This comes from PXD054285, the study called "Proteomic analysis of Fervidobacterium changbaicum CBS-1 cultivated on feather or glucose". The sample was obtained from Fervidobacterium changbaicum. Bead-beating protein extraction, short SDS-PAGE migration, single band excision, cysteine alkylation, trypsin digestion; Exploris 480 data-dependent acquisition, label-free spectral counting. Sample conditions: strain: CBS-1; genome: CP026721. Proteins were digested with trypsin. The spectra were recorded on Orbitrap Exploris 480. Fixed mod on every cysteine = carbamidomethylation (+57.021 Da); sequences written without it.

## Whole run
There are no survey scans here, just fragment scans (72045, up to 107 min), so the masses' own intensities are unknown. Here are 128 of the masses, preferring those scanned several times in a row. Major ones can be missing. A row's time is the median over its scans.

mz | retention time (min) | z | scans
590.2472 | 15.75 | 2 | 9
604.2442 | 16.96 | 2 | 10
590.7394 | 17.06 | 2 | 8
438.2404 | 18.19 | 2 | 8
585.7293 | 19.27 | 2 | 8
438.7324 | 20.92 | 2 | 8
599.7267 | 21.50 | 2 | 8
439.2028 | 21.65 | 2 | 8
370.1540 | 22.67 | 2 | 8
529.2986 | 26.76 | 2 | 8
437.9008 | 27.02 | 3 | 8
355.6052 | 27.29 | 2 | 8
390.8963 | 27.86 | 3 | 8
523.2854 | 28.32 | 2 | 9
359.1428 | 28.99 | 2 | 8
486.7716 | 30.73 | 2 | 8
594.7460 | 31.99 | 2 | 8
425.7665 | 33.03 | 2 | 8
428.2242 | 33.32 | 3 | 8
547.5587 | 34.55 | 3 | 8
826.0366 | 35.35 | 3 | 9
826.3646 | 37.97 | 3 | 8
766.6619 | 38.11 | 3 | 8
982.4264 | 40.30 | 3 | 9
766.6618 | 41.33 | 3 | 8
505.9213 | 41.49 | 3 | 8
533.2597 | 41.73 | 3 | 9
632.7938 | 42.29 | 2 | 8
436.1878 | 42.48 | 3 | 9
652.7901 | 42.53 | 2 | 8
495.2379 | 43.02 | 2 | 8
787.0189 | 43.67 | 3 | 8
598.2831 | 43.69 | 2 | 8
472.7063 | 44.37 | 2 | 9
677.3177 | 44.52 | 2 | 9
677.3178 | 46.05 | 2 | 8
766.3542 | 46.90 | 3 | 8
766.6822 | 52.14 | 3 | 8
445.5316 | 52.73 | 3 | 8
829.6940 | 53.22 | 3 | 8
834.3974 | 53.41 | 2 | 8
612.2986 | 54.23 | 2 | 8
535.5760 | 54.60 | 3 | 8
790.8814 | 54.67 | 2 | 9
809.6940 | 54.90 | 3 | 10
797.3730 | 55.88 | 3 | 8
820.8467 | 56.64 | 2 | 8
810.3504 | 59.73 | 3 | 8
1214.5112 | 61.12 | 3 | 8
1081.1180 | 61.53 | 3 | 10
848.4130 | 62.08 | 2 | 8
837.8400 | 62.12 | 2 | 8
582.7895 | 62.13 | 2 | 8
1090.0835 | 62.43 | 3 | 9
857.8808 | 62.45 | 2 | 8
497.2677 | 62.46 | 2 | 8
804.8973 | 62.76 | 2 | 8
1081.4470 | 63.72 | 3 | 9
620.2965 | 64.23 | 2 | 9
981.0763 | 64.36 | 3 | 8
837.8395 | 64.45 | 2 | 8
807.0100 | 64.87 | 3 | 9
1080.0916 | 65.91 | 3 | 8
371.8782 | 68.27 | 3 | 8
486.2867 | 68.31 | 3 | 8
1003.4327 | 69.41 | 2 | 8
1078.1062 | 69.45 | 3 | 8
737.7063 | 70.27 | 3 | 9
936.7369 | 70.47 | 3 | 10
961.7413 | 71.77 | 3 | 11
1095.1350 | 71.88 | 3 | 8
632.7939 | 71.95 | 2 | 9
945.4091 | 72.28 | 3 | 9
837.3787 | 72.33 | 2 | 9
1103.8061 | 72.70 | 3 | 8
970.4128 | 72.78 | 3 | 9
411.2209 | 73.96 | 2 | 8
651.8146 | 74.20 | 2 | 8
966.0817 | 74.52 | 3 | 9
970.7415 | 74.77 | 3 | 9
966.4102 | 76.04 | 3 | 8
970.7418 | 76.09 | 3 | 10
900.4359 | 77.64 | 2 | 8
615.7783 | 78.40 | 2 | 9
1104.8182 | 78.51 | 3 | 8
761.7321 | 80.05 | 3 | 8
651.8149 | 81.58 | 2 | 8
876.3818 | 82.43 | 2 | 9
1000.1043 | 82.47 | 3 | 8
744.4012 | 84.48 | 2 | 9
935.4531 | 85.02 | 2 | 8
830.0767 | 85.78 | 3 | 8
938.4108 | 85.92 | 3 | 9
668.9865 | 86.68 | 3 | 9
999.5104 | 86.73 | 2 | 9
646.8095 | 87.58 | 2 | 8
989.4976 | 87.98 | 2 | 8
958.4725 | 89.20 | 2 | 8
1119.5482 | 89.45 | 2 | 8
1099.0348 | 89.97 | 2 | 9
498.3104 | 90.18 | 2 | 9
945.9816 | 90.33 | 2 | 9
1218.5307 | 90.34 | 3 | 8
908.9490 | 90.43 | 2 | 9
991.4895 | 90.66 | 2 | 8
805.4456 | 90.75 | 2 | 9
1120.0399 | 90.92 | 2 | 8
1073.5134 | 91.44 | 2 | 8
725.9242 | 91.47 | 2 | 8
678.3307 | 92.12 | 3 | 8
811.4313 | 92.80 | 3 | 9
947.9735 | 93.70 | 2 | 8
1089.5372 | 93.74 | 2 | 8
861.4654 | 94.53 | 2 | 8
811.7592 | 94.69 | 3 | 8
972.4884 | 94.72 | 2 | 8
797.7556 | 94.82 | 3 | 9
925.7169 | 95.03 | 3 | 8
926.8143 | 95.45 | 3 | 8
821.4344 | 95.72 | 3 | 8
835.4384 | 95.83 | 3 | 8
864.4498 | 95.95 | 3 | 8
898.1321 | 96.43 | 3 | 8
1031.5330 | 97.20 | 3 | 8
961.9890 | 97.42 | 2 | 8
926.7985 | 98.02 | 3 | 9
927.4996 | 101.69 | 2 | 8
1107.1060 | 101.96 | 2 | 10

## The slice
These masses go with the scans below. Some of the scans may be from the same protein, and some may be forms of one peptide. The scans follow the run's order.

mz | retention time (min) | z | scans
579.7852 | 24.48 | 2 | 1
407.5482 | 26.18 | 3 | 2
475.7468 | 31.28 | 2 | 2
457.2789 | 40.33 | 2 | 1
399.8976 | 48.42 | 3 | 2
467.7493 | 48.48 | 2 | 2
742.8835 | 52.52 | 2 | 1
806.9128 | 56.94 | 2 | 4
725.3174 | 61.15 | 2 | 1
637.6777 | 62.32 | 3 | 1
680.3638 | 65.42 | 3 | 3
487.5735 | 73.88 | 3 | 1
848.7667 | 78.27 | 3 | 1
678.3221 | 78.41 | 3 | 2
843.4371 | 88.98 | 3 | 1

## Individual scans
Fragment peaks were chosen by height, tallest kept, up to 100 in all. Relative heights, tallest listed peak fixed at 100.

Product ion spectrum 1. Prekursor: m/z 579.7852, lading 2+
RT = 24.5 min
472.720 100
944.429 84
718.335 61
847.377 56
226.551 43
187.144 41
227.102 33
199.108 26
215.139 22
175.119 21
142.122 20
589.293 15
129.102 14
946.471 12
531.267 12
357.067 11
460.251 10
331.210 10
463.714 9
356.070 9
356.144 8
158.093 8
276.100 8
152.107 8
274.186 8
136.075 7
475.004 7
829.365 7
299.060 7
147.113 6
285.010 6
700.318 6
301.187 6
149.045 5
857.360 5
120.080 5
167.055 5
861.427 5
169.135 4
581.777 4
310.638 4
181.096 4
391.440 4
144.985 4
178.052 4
Interpretation: LTPEEEEGVR
Confidence in the match: 99%
Source protein: L-lysine 2,3-aminomutase (ablA, A0ABX5QU99)
Fragment annotation: 158.093 (y1-NH3+), 175.119 (y1+), 181.096 (internal TP-H2O), 187.144 (a2+), 199.108 (internal TP), 215.139 (b2+), 227.102 (internal PE), 274.186 (y2+), 331.210 (y3+), 356.144 (internal PEE), 460.251 (y4+), 463.714 (y8-H2O++), 472.720 (y8++), 589.293 (y5+), 718.335 (y6+), 829.365 (y7-H2O+), 847.377 (y7+), 944.429 (y8+)

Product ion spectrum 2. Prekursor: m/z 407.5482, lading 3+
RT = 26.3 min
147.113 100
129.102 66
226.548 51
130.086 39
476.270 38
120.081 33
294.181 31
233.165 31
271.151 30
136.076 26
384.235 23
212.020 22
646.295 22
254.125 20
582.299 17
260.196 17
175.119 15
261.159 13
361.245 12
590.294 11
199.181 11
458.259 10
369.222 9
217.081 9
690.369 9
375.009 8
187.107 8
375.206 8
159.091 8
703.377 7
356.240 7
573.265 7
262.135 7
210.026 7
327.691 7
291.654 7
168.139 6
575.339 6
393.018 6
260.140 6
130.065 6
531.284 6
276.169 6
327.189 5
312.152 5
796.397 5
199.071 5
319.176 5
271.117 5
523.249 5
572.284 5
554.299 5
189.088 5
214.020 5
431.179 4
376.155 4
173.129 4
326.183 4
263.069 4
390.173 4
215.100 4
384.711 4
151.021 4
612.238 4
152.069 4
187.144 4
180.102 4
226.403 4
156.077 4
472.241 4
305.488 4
Interpretation: NRIM[Oxidation]DVDTLK
Confidence in the match: 99%
Source protein: L-lysine 2,3-aminomutase (ablA, A0ABX5QU99)
Fragment annotation: 129.102 (y1-H2O+), 130.086 (y1-NH3+), 147.113 (y1+), 254.125 (b2-NH3+), 260.196 (y2+), 271.151 (b2+), 356.240 (a3+), 361.245 (y3+), 376.155 (internal IM[Oxidation]D), 384.235 (b3+), 431.179 (internal DVDT), 458.259 (y4-H2O+), 476.270 (y4+), 575.339 (y5+), 582.299 (b5-CH4SO+), 646.295 (b5+), 690.369 (y6+), 796.397 (b7-CH4SO+)

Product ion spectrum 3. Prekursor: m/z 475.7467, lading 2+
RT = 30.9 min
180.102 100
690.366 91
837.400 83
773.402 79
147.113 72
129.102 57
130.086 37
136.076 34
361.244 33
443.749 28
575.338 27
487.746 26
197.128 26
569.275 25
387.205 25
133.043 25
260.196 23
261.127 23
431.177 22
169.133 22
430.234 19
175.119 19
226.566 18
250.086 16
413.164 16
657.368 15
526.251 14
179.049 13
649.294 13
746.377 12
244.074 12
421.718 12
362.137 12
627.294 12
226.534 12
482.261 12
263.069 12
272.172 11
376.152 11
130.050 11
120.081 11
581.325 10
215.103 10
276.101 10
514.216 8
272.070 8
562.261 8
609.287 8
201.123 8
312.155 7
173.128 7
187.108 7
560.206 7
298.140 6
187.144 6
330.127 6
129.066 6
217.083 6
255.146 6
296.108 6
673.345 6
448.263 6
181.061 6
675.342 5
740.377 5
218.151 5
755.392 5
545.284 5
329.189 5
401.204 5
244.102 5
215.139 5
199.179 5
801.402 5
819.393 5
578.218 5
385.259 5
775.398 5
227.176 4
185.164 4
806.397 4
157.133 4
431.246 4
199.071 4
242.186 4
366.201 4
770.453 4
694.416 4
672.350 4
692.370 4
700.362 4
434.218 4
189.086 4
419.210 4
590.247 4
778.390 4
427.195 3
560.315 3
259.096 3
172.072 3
Compared with scan 2, the neutral mass is about 270.14 Da lighter. Shared peaks include scan 2's y1+, y2+, y3+, y5+ and y6+. Shifted by that mass: scan 2's b5+ to 376.152 (b3+ here).
Interpretation: IM[Oxidation]DVDTLK
Confidence in the match: 99%
Source protein: L-lysine 2,3-aminomutase (ablA, A0ABX5QU99)
Fragment annotation: 129.102 (y1-H2O+), 130.086 (y1-NH3+), 147.113 (y1+), 197.128 (b2-CH4SO+), 242.186 (y2-H2O+), 260.196 (y2+), 261.127 (b2+), 312.155 (b3-CH4SO+), 330.127 (internal DVD), 361.244 (y3+), 362.137 (internal M[Oxidation]DV), 376.152 (b3+), 431.177 (internal DVDT), 443.749 (prec-CH4SO++), 526.251 (b5-CH4SO+), 575.338 (y5+), 590.247 (b5+), 627.294 (b6-CH4SO+), 672.350 (y6-H2O+), 673.345 (y6-NH3+), 690.366 (y6+), 740.377 (b7-CH4SO+), 773.402 (y7-CH4SO+), 819.393 (y7-H2O+), 837.400 (y7+)

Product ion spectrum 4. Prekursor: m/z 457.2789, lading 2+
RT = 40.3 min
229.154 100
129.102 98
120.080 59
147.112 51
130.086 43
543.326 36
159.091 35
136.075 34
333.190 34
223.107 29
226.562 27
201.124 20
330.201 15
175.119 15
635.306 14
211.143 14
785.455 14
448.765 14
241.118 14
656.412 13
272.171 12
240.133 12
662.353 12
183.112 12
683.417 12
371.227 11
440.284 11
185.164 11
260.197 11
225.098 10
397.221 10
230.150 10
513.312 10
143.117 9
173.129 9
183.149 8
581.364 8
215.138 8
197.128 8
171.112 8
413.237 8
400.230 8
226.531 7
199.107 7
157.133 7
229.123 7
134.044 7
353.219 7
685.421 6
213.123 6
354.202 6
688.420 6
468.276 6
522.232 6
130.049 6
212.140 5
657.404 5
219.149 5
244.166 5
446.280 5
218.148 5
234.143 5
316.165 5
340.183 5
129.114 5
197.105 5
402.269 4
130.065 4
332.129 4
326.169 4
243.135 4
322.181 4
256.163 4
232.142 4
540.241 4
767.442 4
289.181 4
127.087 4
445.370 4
Interpretation: KEIPLWK
Confidence in the match: 99%
Source protein: L-lysine 2,3-aminomutase (ablA, A0ABX5QU99)
Fragment annotation: 129.102 (y1-H2O+), 130.086 (y1-NH3+), 147.112 (y1+), 159.091 (W immonium), 230.150 (a2+), 240.133 (b2-H2O+), 241.118 (b2-NH3+), 272.171 (y4++), 316.165 (y2-NH3+), 333.190 (y2+), 340.183 (internal EIP), 353.219 (b3-H2O+), 354.202 (b3-NH3+), 371.227 (b3+), 397.221 (internal PLW), 440.284 (a4+), 446.280 (y3+), 448.765 (prec-NH3++), 468.276 (b4+), 543.326 (y4+), 581.364 (b5+), 656.412 (y5+), 767.442 (b6+), 785.455 (y6+)

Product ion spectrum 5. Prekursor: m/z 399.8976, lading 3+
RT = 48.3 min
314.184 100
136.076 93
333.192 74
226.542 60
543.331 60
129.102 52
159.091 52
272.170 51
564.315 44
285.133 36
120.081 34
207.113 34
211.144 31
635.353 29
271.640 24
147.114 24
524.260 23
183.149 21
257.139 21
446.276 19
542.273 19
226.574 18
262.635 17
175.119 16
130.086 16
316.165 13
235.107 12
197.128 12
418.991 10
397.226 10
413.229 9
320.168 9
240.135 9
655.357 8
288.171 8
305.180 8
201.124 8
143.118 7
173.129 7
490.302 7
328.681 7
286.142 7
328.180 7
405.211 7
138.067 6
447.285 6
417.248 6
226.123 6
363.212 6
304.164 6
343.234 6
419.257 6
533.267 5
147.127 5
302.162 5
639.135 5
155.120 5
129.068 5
Relative to scan 4, the neutral mass is about 284.13 Da heavier. Recurring here: scan 4's y1+, y2+, y3+, y4+ and y4++. Shifted by that mass: scan 4's b3+ to 655.357 (b5+ here).
Interpretation: HFKEIPLWK
Confidence in the match: 99%
Source protein: L-lysine 2,3-aminomutase (ablA, A0ABX5QU99)
Fragment annotation: 120.081 (F immonium), 129.102 (y1-H2O+), 130.086 (y1-NH3+), 147.114 (y1+), 159.091 (W immonium), 183.149 (internal IP-CO), 211.144 (internal IP), 257.139 (a2+), 262.635 (b4-H2O++), 271.640 (b4++), 272.170 (y4++), 285.133 (b2+), 316.165 (y2-NH3+), 328.180 (b5++), 333.192 (y2+), 397.226 (internal PLW), 405.211 (internal FKE), 413.229 (b3+), 446.276 (y3+), 524.260 (b4-H2O+), 542.273 (b4+), 543.331 (y4+), 655.357 (b5+)

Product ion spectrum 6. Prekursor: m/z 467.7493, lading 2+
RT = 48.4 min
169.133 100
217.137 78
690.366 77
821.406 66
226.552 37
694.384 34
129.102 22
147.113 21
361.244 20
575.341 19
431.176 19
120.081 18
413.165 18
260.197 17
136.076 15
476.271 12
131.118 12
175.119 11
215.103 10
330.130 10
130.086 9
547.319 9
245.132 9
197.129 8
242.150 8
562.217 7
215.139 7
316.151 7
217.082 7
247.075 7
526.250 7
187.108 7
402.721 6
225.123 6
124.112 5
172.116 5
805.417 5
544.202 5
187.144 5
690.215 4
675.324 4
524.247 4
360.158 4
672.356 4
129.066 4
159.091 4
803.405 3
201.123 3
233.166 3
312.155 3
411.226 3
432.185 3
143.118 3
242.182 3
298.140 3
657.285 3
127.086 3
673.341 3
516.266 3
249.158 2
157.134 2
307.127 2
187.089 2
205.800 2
Against scan 3, the neutral mass is about 15.99 Da lighter. The peaks in common include that scan's y1+, y2+, y3+, y5+ and y6+. Shifted by that mass: that scan's b2+ to 245.132, b3+ to 360.158, y7+ to 821.406.
Interpretation: IMDVDTLK
Confidence in the match: 99%
Source protein: L-lysine 2,3-aminomutase (ablA, A0ABX5QU99)
Fragment annotation: 129.102 (y1-H2O+), 130.086 (y1-NH3+), 147.113 (y1+), 187.108 (internal DV-CO), 187.144 (internal TL-CO), 197.129 (internal TL-H2O), 215.103 (internal DV), 215.139 (internal TL), 217.082 (internal DT), 217.137 (a2+), 245.132 (b2+), 247.075 (internal MD), 260.197 (y2+), 298.140 (internal VDT-H2O), 316.151 (internal VDT), 330.130 (internal DVD), 360.158 (b3+), 361.244 (y3+), 431.176 (internal DVDT), 476.271 (y4+), 575.341 (y5+), 657.285 (b6-H2O+), 672.356 (y6-H2O+), 673.341 (y6-NH3+), 690.366 (y6+), 821.406 (y7+)

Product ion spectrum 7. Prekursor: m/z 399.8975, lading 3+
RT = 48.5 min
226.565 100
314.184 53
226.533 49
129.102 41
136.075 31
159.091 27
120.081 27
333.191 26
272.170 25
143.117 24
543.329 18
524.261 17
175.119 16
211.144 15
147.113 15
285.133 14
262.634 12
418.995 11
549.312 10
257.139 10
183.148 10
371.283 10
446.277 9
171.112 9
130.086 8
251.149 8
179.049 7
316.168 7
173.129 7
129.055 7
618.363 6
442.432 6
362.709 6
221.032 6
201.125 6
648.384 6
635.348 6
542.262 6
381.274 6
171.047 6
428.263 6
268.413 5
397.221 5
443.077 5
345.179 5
Same precursor as scan 5 and at about the same time. Recurring here: scan 5's b2+, b4+, y1+, y2+, y3+, y4+ and y4++.
Interpretation: HFKEIPLWK
Confidence in the match: 99%
Source protein: L-lysine 2,3-aminomutase (ablA, A0ABX5QU99)
Fragment annotation: 120.081 (F immonium), 129.102 (y1-H2O+), 130.086 (y1-NH3+), 147.113 (y1+), 159.091 (W immonium), 257.139 (a2+), 262.634 (b4-H2O++), 272.170 (y4++), 285.133 (b2+), 316.168 (y2-NH3+), 333.191 (y2+), 397.221 (internal PLW), 428.263 (y3-H2O+), 446.277 (y3+), 524.261 (b4-H2O+), 542.262 (b4+), 543.329 (y4+)

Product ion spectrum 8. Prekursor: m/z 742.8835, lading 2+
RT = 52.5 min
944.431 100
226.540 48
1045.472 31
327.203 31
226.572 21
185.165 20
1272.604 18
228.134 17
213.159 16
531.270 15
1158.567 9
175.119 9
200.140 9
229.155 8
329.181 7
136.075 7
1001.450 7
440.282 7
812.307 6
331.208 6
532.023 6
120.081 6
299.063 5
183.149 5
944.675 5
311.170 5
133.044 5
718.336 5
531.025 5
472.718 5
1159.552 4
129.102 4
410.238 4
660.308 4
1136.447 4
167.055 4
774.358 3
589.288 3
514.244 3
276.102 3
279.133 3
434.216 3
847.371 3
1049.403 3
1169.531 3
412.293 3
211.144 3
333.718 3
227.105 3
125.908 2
Against scan 1, this peptide measures about 326.20 Da heavier. The peaks in common include scan 1's y1+, y3+, y5+, y6+, y7+, y8+ and y8++.
Interpretation: VINLTPEEEEGVR
Confidence in the match: 99%
Source protein: L-lysine 2,3-aminomutase (ablA, A0ABX5QU99)
Fragment annotation: 175.119 (y1+), 185.165 (a2+), 200.140 (internal IN-CO), 213.159 (b2+), 228.134 (internal IN), 311.170 (internal NLT-H2O), 327.203 (b3+), 329.181 (internal NLT), 331.208 (y3+), 412.293 (a4+), 440.282 (b4+), 472.718 (y8++), 514.244 (y9-H2O++), 589.288 (y5+), 718.336 (y6+), 847.371 (y7+), 944.431 (y8+), 1045.472 (y9+), 1158.567 (y10+), 1272.604 (y11+)

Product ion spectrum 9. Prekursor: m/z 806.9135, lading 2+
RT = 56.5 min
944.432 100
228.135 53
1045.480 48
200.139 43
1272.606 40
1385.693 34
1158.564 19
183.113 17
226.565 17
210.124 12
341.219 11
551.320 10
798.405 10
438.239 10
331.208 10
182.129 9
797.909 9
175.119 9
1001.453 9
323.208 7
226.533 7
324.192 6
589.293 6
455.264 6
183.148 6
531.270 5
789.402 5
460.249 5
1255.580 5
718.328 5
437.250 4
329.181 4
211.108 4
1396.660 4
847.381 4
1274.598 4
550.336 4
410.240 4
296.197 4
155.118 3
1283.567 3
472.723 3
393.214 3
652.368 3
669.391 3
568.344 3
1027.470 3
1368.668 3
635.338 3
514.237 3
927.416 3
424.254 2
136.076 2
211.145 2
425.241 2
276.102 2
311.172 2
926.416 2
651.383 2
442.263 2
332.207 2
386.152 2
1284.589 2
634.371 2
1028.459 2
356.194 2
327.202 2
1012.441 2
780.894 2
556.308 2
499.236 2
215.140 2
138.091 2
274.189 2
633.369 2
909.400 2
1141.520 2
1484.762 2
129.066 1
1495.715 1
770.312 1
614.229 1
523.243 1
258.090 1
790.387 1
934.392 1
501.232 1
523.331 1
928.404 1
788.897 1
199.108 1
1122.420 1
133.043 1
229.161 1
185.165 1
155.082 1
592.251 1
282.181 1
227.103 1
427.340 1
Compared with scan 8, the neutral mass is about 128.06 Da heavier. The peaks in common include scan 8's y5+, y6+, y7+, y8+, y8++, y9+, y10+ and y11+. Shifted by that mass: scan 8's b2+ to 341.219 (b3+ here), b3+ to 455.264 (b4+ here), b4+ to 568.344 (b5+ here).
Interpretation: QVINLTPEEEEGVR
Confidence in the match: 99%
Source protein: L-lysine 2,3-aminomutase (ablA, A0ABX5QU99)
Fragment annotation: 175.119 (y1+), 199.108 (internal TP), 200.139 (a2+), 210.124 (b2-H2O+), 211.108 (b2-NH3+), 215.140 (internal LT), 227.103 (internal PE), 228.135 (b2+), 274.189 (y2+), 311.172 (internal NLT-H2O), 323.208 (b3-H2O+), 324.192 (b3-NH3+), 327.202 (internal VIN), 329.181 (internal NLT), 331.208 (y3+), 341.219 (b3+), 437.250 (b4-H2O+), 438.239 (b4-NH3+), 442.263 (internal INLT), 455.264 (b4+), 460.249 (y4+), 472.723 (y8++), 514.237 (y9-H2O++), 523.243 (y9++), 550.336 (b5-H2O+), 551.320 (b5-NH3+), 568.344 (b5+), 589.293 (y5+), 614.229 (internal PEEEE), 651.383 (b6-H2O+), 652.368 (b6-NH3+), 669.391 (b6+), 718.328 (y6+), 797.909 (prec-H2O++), 798.405 (prec-NH3++), 847.381 (y7+), 926.416 (y8-H2O+), 927.416 (y8-NH3+), 944.432 (y8+), 1027.470 (y9-H2O+), 1028.459 (y9-NH3+), 1045.480 (y9+), 1158.564 (y10+), 1255.580 (y11-NH3+), 1272.606 (y11+), 1368.668 (y12-NH3+), 1385.693 (y12+), 1484.762 (y13+)

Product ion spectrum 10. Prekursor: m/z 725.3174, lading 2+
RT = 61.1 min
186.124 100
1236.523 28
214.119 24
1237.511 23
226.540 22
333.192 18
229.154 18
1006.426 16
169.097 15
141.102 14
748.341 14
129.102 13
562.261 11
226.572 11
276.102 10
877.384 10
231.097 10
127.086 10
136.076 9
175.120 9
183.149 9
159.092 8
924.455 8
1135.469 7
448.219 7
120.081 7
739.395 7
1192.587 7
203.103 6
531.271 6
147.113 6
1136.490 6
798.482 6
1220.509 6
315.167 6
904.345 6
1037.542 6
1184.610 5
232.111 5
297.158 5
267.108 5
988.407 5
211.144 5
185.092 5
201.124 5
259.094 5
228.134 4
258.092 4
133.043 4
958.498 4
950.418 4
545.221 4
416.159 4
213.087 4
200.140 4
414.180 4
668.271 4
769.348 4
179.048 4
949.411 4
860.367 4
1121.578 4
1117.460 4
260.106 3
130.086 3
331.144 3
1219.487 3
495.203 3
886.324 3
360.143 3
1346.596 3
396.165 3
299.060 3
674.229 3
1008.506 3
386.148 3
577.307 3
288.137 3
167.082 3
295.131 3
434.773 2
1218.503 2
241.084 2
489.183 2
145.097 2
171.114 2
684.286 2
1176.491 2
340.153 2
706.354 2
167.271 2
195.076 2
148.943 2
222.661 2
Interpretation: NVTEEEWNDWK
Confidence in the match: 99%
Source protein: L-lysine 2,3-aminomutase (ablA, A0ABX5QU99)
Fragment annotation: 129.102 (y1-H2O+), 130.086 (y1-NH3+), 147.113 (y1+), 159.092 (W immonium), 186.124 (a2+), 201.124 (internal VT), 203.103 (internal TE-CO), 213.087 (internal TE-H2O), 214.119 (b2+), 231.097 (internal TE), 241.084 (internal EE-H2O), 259.094 (internal EE), 297.158 (b3-H2O+), 315.167 (b3+), 333.192 (y2+), 360.143 (internal TEE), 416.159 (internal WND), 448.219 (y3+), 489.183 (internal TEEE), 495.203 (y7-NH3++), 562.261 (y4+), 684.286 (b6-H2O+), 748.341 (y5+), 877.384 (y6+), 988.407 (y7-H2O+), 1006.426 (y7+), 1135.469 (y8+), 1218.503 (y9-H2O+), 1219.487 (y9-NH3+), 1236.523 (y9+)

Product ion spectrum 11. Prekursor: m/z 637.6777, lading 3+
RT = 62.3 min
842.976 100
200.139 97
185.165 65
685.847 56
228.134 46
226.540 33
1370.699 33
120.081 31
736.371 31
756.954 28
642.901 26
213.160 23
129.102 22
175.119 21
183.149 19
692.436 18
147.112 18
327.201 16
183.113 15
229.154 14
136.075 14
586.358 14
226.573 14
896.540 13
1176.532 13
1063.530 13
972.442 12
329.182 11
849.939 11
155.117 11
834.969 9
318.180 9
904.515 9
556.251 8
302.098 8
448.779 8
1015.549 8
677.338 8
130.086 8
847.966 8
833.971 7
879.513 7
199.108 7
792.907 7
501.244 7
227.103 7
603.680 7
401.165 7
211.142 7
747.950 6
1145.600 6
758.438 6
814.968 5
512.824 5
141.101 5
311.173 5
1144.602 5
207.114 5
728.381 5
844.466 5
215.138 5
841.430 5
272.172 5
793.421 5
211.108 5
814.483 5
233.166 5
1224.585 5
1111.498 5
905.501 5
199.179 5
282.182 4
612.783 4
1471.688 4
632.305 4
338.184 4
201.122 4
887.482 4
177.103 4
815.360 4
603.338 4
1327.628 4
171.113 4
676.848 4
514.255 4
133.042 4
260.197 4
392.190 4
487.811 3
Against scan 8, the neutral mass is about 426.26 Da heavier. The peaks in common include that scan's b2+ and b3+. Moved by the same mass, divided by the ion's charge: scan 8's y5+ to 1015.549 (y9+ here), y6+ to 1144.602 (y10+ here), y8+ to 1370.699 (y12+ here), y8++ to 685.847 (y12++ here).
Interpretation: VINLTPEEEEGVRNALK
Confidence in the match: 99%
Source protein: L-lysine 2,3-aminomutase (ablA, A0ABX5QU99)
Fragment annotation: 129.102 (y1-H2O+), 130.086 (y1-NH3+), 147.112 (y1+), 185.165 (a2+), 213.160 (b2+), 260.197 (y2+), 311.173 (internal NLT-H2O), 327.201 (b3+), 329.182 (internal NLT), 676.848 (y12-H2O++), 677.338 (y12-NH3++), 685.847 (y12++), 736.371 (y13++), 792.907 (y14++), 841.430 (y15-NH3++), 849.939 (y15++), 1015.549 (y9+), 1144.602 (y10+), 1145.600 (y10+ 13C), 1370.699 (y12+)

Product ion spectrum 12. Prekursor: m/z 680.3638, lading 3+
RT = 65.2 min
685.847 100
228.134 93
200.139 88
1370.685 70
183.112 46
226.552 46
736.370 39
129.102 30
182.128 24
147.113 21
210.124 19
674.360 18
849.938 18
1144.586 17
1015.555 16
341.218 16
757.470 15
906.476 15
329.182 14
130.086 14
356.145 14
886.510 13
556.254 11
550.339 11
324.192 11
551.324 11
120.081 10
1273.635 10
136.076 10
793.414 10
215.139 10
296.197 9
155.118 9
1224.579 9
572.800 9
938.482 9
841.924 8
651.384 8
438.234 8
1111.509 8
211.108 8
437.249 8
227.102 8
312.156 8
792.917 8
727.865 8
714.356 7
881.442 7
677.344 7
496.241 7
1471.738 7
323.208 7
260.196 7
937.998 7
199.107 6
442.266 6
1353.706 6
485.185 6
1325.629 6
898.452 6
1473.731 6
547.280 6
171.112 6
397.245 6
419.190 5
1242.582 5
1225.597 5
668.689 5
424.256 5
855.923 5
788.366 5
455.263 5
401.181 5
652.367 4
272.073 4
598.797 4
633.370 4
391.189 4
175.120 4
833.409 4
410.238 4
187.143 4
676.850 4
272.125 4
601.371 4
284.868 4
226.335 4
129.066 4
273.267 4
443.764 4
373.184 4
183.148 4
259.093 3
Against scan 11, this peptide measures about 128.06 Da heavier. The peaks in common include scan 11's y2+, y9+, y10+, y12+, y12++, y13++, y14++ and y15++. Moved by the same mass: scan 11's b2+ to 341.218 (b3+ here), b3+ to 455.263 (b4+ here).
Interpretation: QVINLTPEEEEGVRNALK
Confidence in the match: 99%
Source protein: L-lysine 2,3-aminomutase (ablA, A0ABX5QU99)
Fragment annotation: 129.102 (y1-H2O+), 130.086 (y1-NH3+), 147.113 (y1+), 171.112 (internal TP-CO), 187.143 (internal LT-CO), 199.107 (internal TP), 200.139 (a2+), 210.124 (b2-H2O+), 211.108 (b2-NH3+), 215.139 (internal LT), 227.102 (internal PE), 228.134 (b2+), 259.093 (internal EE), 260.196 (y2+), 323.208 (b3-H2O+), 324.192 (b3-NH3+), 329.182 (internal NLT), 341.218 (b3+), 356.145 (internal PEE), 437.249 (b4-H2O+), 438.234 (b4-NH3+), 442.266 (internal INLT), 443.764 (y8++), 455.263 (b4+), 485.185 (internal PEEE), 550.339 (b5-H2O+), 551.324 (b5-NH3+), 572.800 (y10++), 601.371 (y5+), 651.384 (b6-H2O+), 652.367 (b6-NH3+), 674.360 (prec-H2O+++), 676.850 (y12-H2O++), 685.847 (y12++), 727.865 (y13-NH3++), 736.370 (y13++), 757.470 (y7+), 792.917 (y14++), 793.414 (y14++ 13C), 849.938 (y15++), 881.442 (b16-H2O++), 886.510 (y8+), 906.476 (y16++), 938.482 (b17-NH3++), 1015.555 (y9+), 1144.586 (y10+), 1273.635 (y11+), 1370.685 (y12+), 1471.738 (y13+)

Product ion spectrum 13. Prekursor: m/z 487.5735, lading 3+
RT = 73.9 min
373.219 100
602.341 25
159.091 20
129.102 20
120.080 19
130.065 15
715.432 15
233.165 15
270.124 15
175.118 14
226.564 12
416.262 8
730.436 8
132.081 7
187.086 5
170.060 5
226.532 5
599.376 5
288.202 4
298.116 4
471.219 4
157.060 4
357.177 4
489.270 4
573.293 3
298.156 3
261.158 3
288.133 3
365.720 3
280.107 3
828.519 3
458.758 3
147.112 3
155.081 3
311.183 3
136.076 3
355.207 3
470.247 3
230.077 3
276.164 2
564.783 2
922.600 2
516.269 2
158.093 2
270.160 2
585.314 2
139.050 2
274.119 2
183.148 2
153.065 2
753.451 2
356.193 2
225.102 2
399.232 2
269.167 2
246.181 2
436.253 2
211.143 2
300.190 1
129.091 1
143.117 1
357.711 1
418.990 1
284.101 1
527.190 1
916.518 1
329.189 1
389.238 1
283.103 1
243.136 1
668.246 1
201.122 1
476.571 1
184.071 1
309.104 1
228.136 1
Interpretation: EWNDWKWQLR
Confidence in the match: 50%
Also possible: EWNDWKWQIR - 50%
I/L variants: identical fragment masses.
Source protein: L-lysine 2,3-aminomutase (ablA, A0ABX5QU99)
Fragment annotation (best match): 158.093 (y1-NH3+), 159.091 (W immonium), 175.118 (y1+), 288.133 (a2+), 288.202 (y2+), 298.116 (b2-H2O+), 365.720 (y5++), 399.232 (y3-NH3+), 416.262 (y3+), 458.758 (y6++), 516.269 (y7++), 527.190 (b4-H2O+), 564.783 (y8-NH3++), 573.293 (y8++), 585.314 (y4-NH3+), 602.341 (y4+), 730.436 (y5+), 916.518 (y6+)

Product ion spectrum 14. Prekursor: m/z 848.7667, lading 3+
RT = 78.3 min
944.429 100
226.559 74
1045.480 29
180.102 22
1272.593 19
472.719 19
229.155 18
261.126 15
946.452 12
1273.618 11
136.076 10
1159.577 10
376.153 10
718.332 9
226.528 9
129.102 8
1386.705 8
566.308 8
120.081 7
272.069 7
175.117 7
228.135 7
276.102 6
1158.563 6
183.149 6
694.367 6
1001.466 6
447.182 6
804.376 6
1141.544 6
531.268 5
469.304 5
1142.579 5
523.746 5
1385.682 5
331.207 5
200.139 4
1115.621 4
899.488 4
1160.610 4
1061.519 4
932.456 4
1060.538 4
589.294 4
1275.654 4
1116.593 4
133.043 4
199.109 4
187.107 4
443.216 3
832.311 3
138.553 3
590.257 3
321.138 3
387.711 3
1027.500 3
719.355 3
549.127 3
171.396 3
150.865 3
Compared with scan 3, this peptide measures about 1593.80 Da heavier. Recurring here: that scan's b2+, b3+ and b5+.
Interpretation: IM[Oxidation]DVDTLKQVINLTPEEEEGVR
Confidence in the match: 99%
Source protein: L-lysine 2,3-aminomutase (ablA, A0ABX5QU99)
Fragment annotation: 175.117 (y1+), 199.109 (internal TP), 200.139 (internal QV-CO), 228.135 (internal QV), 261.126 (b2+), 331.207 (y3+), 376.153 (b3+), 443.216 (y4-NH3+), 472.719 (y8++), 589.294 (y5+), 590.257 (b5+), 718.332 (y6+), 804.376 (b7+), 944.429 (y8+), 1045.480 (y9+), 1060.538 (b9+), 1141.544 (y10-NH3+), 1142.579 (y20++), 1158.563 (y10+), 1272.593 (y11+), 1385.682 (y12+), 1386.705 (b12+)

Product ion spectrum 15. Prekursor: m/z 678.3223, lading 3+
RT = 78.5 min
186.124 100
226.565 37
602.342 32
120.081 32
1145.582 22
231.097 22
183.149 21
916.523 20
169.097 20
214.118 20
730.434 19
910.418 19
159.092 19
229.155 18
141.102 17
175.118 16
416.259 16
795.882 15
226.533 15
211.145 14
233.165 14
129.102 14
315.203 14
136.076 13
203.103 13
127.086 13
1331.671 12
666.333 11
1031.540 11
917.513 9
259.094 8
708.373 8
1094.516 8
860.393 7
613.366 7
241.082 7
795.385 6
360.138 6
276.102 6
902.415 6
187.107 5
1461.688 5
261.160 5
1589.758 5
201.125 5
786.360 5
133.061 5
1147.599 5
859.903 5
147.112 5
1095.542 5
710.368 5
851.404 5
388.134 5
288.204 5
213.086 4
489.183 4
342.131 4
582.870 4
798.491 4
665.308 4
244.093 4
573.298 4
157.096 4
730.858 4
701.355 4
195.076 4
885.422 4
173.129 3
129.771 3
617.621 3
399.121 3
Interpretation: NVTEEEWNDWKWQLR
Confidence in the match: 50%
Also possible: NVTEEEWNDWKWQIR - 50%
I/L variants: identical fragment masses.
Source protein: L-lysine 2,3-aminomutase (ablA, A0ABX5QU99)
Fragment annotation (best match): 159.092 (W immonium), 173.129 (internal VT-CO), 175.118 (y1+), 186.124 (a2+), 201.125 (internal VT), 203.103 (internal TE-CO), 213.086 (internal TE-H2O), 214.118 (b2+), 231.097 (internal TE), 241.082 (internal EE-H2O), 259.094 (internal EE), 288.204 (y2+), 342.131 (internal TEE-H2O), 360.138 (internal TEE), 388.134 (internal EEE), 416.259 (y3+), 489.183 (internal TEEE), 573.298 (y8++), 602.342 (y4+), 666.333 (y9++), 730.434 (y5+), 730.858 (y10++), 786.360 (y11-H2O++), 795.385 (y11++), 859.903 (y12++), 910.418 (y13++), 916.523 (y6+), 1031.540 (y7+), 1145.582 (y8+), 1331.671 (y9+), 1589.758 (y11+)

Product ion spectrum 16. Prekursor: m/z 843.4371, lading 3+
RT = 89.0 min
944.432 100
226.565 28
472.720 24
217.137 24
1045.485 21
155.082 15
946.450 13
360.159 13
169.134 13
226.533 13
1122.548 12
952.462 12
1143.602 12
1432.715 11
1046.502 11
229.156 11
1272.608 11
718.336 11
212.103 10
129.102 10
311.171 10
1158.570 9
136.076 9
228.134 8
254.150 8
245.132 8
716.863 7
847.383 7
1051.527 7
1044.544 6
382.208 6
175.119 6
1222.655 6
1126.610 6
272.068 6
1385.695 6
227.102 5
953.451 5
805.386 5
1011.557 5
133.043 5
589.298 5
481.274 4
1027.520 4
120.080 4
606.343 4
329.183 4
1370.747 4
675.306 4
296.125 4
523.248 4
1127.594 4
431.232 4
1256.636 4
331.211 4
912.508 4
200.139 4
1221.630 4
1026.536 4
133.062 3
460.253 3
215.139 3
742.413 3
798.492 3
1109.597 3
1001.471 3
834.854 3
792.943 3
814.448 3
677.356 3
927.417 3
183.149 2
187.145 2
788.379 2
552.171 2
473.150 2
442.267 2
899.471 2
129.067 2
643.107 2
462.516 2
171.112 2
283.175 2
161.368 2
Relative to scan 14, this peptide measures about 15.99 Da lighter. Recurring here: that scan's y5+, y6+, y8+, y8++, y9+, y10+, y11+ and y12+. Moved by the same mass: that scan's b2+ to 245.132, b3+ to 360.159, b7+ to 788.379, b9+ to 1044.544.
Interpretation: IMDVDTLKQVINLTPEEEEGVR
Confidence in the match: 99%
Source protein: L-lysine 2,3-aminomutase (ablA, A0ABX5QU99)
Fragment annotation: 175.119 (y1+), 187.145 (internal TL-CO), 200.139 (internal QV-CO), 215.139 (internal TL), 217.137 (a2+), 227.102 (internal PE), 228.134 (internal QV), 245.132 (b2+), 311.171 (internal NLT-H2O), 329.183 (internal NLT), 331.211 (y3+), 360.159 (b3+), 442.267 (internal INLT), 460.253 (y4+), 472.720 (y8++), 523.248 (y9++), 589.298 (y5+), 675.306 (b6+), 677.356 (b12-NH3++), 718.336 (y6+), 742.413 (b13++), 788.379 (b7+), 792.943 (b14++), 847.383 (y7+), 899.471 (b8-NH3+), 927.417 (y8-NH3+), 944.432 (y8+), 1026.536 (b9-H2O+), 1027.520 (b9-NH3+), 1044.544 (b9+), 1045.485 (y9+), 1143.602 (b10+), 1158.570 (y10+), 1272.608 (y11+), 1370.747 (b12+), 1385.695 (y12+)

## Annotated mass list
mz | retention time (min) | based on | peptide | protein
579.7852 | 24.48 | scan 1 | LTPEEEEGVR | ablA
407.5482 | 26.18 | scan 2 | NRIM[Oxidation]DVDTLK | ablA
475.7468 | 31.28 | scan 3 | IM[Oxidation]DVDTLK | ablA
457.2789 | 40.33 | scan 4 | KEIPLWK | ablA
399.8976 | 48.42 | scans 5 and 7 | HFKEIPLWK | ablA
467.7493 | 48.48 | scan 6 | IMDVDTLK | ablA
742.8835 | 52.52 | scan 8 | VINLTPEEEEGVR | ablA
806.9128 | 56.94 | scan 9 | QVINLTPEEEEGVR | ablA
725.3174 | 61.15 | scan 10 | NVTEEEWNDWK | ablA
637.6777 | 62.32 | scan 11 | VINLTPEEEEGVRNALK | ablA
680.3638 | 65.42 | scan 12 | QVINLTPEEEEGVRNALK | ablA
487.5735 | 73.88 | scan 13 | EWNDWKWQLR (I or L uncertain) | ablA
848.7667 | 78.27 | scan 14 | IM[Oxidation]DVDTLKQVINLTPEEEEGVR | ablA
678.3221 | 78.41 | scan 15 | NVTEEEWNDWKWQLR (I or L uncertain) | ablA
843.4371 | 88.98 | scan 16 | IMDVDTLKQVINLTPEEEEGVR | ablA

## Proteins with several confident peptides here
- Scans 1, 2, 3, 4, 5, 6, 7, 8, 9, 10, 11, 12, 13, 14, 15 and 16: 13 peptides of L-lysine 2,3-aminomutase (ablA, A0ABX5QU99). These scans cover residues 4-55 of its 427 residues.